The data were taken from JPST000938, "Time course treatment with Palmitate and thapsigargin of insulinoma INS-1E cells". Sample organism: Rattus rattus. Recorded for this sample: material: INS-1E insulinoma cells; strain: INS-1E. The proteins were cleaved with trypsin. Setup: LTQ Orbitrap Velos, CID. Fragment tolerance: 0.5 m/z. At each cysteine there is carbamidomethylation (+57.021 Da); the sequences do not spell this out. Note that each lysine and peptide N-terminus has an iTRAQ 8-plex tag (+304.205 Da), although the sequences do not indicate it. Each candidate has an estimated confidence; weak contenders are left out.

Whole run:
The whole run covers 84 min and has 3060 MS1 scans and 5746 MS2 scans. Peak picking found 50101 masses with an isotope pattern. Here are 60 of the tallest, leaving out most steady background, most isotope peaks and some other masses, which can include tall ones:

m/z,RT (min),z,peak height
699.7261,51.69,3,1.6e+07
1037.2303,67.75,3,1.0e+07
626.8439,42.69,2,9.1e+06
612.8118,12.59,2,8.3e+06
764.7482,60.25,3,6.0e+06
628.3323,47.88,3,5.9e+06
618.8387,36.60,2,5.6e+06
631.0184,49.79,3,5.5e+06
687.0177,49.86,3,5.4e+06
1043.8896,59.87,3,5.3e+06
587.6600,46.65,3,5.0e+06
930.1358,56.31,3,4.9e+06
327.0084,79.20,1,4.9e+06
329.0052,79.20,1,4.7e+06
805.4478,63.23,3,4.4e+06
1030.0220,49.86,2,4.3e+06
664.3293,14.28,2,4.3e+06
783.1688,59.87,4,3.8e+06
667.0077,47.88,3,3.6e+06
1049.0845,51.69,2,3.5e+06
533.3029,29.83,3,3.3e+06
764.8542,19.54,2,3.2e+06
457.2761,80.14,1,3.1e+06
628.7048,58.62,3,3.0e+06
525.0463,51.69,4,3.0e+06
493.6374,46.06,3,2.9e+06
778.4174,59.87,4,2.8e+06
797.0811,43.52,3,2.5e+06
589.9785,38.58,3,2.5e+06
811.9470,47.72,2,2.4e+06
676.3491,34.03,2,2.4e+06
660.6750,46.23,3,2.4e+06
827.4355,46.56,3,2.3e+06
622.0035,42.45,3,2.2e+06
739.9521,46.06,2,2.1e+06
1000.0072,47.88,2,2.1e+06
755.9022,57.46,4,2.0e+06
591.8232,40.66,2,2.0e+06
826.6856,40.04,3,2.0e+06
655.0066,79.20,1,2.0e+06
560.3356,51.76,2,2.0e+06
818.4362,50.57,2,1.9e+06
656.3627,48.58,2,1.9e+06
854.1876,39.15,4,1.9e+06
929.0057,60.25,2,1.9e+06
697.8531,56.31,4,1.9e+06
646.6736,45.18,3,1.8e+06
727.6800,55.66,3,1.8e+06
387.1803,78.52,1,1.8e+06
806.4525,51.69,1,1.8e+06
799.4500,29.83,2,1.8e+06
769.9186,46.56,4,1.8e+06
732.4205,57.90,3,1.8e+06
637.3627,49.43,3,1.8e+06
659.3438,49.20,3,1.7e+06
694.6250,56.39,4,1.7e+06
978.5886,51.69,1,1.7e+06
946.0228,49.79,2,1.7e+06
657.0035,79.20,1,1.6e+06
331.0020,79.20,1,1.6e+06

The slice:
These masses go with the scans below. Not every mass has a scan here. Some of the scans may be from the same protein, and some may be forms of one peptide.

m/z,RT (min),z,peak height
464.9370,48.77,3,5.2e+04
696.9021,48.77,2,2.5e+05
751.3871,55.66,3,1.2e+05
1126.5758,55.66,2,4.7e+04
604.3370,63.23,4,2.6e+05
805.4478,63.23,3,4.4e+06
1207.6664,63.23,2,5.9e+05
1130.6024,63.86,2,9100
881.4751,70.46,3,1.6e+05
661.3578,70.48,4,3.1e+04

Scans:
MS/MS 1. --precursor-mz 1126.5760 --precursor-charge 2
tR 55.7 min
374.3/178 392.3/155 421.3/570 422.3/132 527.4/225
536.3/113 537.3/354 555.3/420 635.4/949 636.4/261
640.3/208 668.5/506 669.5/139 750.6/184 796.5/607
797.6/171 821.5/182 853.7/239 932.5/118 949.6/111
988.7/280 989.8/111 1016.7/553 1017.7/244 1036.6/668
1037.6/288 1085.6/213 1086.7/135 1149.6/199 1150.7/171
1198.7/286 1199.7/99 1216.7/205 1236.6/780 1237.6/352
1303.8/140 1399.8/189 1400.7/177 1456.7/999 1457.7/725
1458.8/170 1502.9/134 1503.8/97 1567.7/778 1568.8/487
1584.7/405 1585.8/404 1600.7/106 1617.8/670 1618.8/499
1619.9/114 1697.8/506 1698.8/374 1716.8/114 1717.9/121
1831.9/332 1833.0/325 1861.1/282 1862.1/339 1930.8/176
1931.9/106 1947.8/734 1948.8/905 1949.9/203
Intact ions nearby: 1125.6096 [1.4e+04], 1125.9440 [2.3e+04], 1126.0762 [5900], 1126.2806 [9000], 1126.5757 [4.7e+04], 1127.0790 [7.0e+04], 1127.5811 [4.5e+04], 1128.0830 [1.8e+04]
Possible identities:
1. SYIQGYSLSQADVDVFR - high, 99%
From: Cysteine--tRNA ligase, cytoplasmic (Cars1, A6HYC6, Rattus norvegicus)
Marked peaks: 392.3 b1, 421.3 y3, 422.3 y3 iso1, 527.4 a2, 536.3 y4, 537.3 b2-H2O, 555.3 b2, 635.4 y5, 636.4 y5 iso1, 640.3 a3, 668.5 b3, 669.5 b3 iso1, 750.6 y6, 796.5 b4, 797.6 b4 iso1, 821.5 y7, 853.7 b5, 932.5 y8-NH3, 949.6 y8, 1016.7 b6, 1017.7 b6 iso1, 1036.6 y9, 1037.6 y9 iso1, 1085.6 b7-H2O, 1086.7 b7-H2O iso1, 1149.6 y10, 1150.7 y10 iso1, 1198.7 b8-H2O, 1199.7 b8-H2O iso1, 1216.7 b8, 1236.6 y11, 1237.6 y11 iso1, 1303.8 b9, 1399.8 y12, 1400.7 y12 iso1, 1456.7 y13, 1457.7 y13 iso1, 1502.9 b11, 1503.8 b11 iso1, 1567.7 y14-NH3, 1568.8 y14-NH3 iso1, 1584.7 y14, 1585.8 y14 iso1, 1600.7 b12-NH3, 1617.8 b12, 1618.8 b12 iso1, 1697.8 y15, 1698.8 y15 iso1, 1716.8 b13, 1717.9 b13 iso1, 1831.9 b14, 1833.0 b14 iso1, 1861.1 y16, 1862.1 y16 iso1

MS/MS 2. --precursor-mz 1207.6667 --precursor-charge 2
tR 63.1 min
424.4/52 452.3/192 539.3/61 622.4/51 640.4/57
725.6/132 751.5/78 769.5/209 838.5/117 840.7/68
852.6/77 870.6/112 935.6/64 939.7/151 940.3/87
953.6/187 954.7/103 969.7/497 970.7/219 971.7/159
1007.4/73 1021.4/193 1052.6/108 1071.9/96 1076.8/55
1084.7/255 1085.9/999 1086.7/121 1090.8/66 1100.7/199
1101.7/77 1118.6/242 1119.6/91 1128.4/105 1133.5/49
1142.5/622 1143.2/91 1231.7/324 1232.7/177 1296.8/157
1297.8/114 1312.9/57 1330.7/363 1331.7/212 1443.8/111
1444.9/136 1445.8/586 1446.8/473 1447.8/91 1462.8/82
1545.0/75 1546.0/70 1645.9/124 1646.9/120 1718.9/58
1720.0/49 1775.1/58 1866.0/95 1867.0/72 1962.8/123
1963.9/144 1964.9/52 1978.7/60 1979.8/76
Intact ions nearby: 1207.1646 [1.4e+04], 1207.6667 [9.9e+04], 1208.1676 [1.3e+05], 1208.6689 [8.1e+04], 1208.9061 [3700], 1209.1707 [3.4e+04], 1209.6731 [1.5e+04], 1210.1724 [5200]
Possible identities:
1. FSTETTFLVDKYEIL - high, 99%
From: Coatomer subunit delta (Arcn1, Q66H80, Rattus norvegicus)
Marked peaks: 424.4 a1, 452.3 b1, 539.3 b2, 622.4 b3-H2O, 640.4 b3, 751.5 b4-H2O, 769.5 b4, 852.6 b5-H2O, 870.6 b5, 939.7 b11++, 953.6 b6-H2O, 954.7 b6-H2O iso1, 969.7 y5, 970.7 y5 iso1, 1084.7 y6, 1085.9 b13++, 1100.7 b7-H2O, 1101.7 b7-H2O iso1, 1118.6 b7, 1119.6 b7 iso1, 1142.5 b14++, 1231.7 b8, 1232.7 b8 iso1, 1296.8 y8, 1297.8 y8 iso1, 1312.9 b9-H2O, 1330.7 b9, 1331.7 b9 iso1, 1443.8 y9, 1445.8 b10, 1446.8 b10 iso1, 1545.0 y10, 1546.0 y10 iso1, 1645.9 y11, 1646.9 y11 iso1, 1775.1 y12

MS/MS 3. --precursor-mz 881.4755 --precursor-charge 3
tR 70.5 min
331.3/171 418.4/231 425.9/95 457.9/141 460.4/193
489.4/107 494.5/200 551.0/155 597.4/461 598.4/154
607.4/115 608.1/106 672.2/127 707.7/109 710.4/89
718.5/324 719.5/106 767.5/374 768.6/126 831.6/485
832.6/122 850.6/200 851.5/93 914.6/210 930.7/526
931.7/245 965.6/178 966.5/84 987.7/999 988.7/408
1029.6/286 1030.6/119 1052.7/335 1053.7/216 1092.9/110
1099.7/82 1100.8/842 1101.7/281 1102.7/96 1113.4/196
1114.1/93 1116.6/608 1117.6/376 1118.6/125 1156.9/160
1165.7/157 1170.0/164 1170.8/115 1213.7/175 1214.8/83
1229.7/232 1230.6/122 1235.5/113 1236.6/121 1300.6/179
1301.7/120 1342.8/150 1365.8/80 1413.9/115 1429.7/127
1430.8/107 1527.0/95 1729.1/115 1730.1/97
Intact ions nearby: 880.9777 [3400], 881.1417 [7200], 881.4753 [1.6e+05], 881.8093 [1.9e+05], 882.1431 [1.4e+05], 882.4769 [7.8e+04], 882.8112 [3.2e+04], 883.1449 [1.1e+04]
Possible identities:
1. LAGGDLVGLLEALSDM(ox)GLHEGVR - high, 99%
From: Nuclear factor NF-kappa-B p100 subunit (Nfkb2, A0A8I6G6F3, Rattus norvegicus)
Marked peaks: 331.3 y3, 418.4 b1, 457.9 y8++, 460.4 y4, 489.4 b2, 597.4 y5, 598.4 y5 iso1, 672.2 b11++, 707.7 b12++, 710.4 y6, 718.5 b5, 719.5 b5 iso1, 767.5 y7, 768.6 y7 iso1, 831.6 b6, 832.6 b6 iso1, 914.6 y8, 930.7 b7, 931.7 b7 iso1, 987.7 b8, 988.7 b8 iso1, 1029.6 y9, 1030.6 y9 iso1, 1100.8 b9, 1101.7 b9 iso1, 1113.4 y22++, 1116.6 y10, 1117.6 y10 iso1, 1156.9 b20++, 1229.7 y11, 1230.6 y11 iso1, 1300.6 y12, 1301.7 y12 iso1, 1342.8 b11, 1413.9 b12, 1429.7 y13, 1430.8 y13 iso1, 1527.0 b13, 1729.1 b15, 1730.1 b15 iso1

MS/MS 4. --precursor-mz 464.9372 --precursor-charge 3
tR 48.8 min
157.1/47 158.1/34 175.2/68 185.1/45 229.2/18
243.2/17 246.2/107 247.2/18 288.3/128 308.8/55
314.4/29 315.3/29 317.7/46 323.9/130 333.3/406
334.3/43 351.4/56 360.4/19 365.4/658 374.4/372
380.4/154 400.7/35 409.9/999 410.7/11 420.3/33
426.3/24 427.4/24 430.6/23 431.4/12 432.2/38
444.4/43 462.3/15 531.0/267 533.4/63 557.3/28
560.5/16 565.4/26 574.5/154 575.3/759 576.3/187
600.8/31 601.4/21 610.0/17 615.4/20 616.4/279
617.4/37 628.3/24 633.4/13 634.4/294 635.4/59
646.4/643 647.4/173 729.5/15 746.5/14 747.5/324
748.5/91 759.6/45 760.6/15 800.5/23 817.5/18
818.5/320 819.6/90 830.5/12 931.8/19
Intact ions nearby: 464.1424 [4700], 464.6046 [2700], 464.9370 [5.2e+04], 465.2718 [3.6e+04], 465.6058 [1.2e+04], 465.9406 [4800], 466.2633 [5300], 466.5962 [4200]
Possible identities:
1. DLTIAIESAR - high, 99%
From: H(+)/Cl(-) exchange transporter 3 (Clcn3, P51792, Rattus norvegicus)
Marked peaks: 157.1 y1-H2O, 175.2 y1, 246.2 y2, 288.3 y5++, 323.9 y6++, 333.3 y3, 374.4 b4++, 380.4 y7++, 409.9 b5++, 420.3 b1, 444.4 y4-H2O, 531.0 b7++, 533.4 b2, 565.4 b8-H2O++, 574.5 b8++, 575.3 y5, 576.3 y5 iso1, 616.4 b3-H2O, 617.4 b3-H2O iso1, 634.4 b3, 635.4 b3 iso1, 646.4 y6, 647.4 y6 iso1, 747.5 b4, 748.5 b4 iso1, 759.6 y7, 760.6 y7 iso1, 800.5 b5-H2O, 818.5 b5, 819.6 b5 iso1

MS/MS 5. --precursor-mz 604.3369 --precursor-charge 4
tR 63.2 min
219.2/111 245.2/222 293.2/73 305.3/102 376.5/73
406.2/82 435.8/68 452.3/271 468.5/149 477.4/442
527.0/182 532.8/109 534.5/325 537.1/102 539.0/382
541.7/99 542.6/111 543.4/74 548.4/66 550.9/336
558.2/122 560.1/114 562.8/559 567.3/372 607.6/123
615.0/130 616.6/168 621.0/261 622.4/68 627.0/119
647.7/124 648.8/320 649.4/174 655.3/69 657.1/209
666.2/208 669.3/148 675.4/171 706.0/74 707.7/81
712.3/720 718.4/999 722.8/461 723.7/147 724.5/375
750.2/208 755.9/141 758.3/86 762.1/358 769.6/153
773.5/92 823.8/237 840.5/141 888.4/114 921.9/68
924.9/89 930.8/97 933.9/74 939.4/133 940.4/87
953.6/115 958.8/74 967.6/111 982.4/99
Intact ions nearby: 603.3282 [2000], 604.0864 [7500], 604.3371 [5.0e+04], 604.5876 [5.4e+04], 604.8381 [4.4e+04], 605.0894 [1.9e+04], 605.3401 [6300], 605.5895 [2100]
Same neutral mass as scan 2, at another charge and at about the same time. The peaks in common include scan 2's b1, b4 and b11++.
Possible identities:
1. FSTETTFLVDKYEIL - high, 99%
From: Coatomer subunit delta (Arcn1, Q66H80, Rattus norvegicus)
Marked peaks: 245.2 y2, 435.8 b5++, 452.3 b1, 550.9 b7-H2O++, 560.1 b7++, 607.6 b8-H2O++, 616.6 b8++, 622.4 b3-H2O, 648.8 y8++, 657.1 b9-H2O++, 666.2 b9++, 722.8 y9++, 769.6 b4, 823.8 y11++, 888.4 y12++, 939.4 b11++, 953.6 b6-H2O, 982.4 y14++

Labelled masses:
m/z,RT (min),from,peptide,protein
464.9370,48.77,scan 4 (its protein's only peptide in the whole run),DLTIAIESAR,Clcn3 (rests on one peptide)
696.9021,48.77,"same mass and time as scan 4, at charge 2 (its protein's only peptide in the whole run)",DLTIAIESAR,Clcn3 (rests on one peptide)
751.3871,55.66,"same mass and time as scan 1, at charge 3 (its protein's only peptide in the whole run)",SYIQGYSLSQADVDVFR,Cars1 (rests on one peptide)
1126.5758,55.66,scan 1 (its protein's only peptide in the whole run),SYIQGYSLSQADVDVFR,Cars1 (rests on one peptide)
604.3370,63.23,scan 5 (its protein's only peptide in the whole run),FSTETTFLVDKYEIL,Arcn1 (rests on one peptide)
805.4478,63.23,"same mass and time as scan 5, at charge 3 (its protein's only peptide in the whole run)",FSTETTFLVDKYEIL,Arcn1 (rests on one peptide)
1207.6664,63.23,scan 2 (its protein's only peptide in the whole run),FSTETTFLVDKYEIL,Arcn1 (rests on one peptide)
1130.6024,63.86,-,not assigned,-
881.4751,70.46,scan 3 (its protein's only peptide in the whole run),LAGGDLVGLLEALSDM(ox)GLHEGVR,Nfkb2 (rests on one peptide)
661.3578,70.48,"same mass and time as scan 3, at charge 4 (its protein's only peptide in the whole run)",LAGGDLVGLLEALSDM(ox)GLHEGVR,Nfkb2 (rests on one peptide)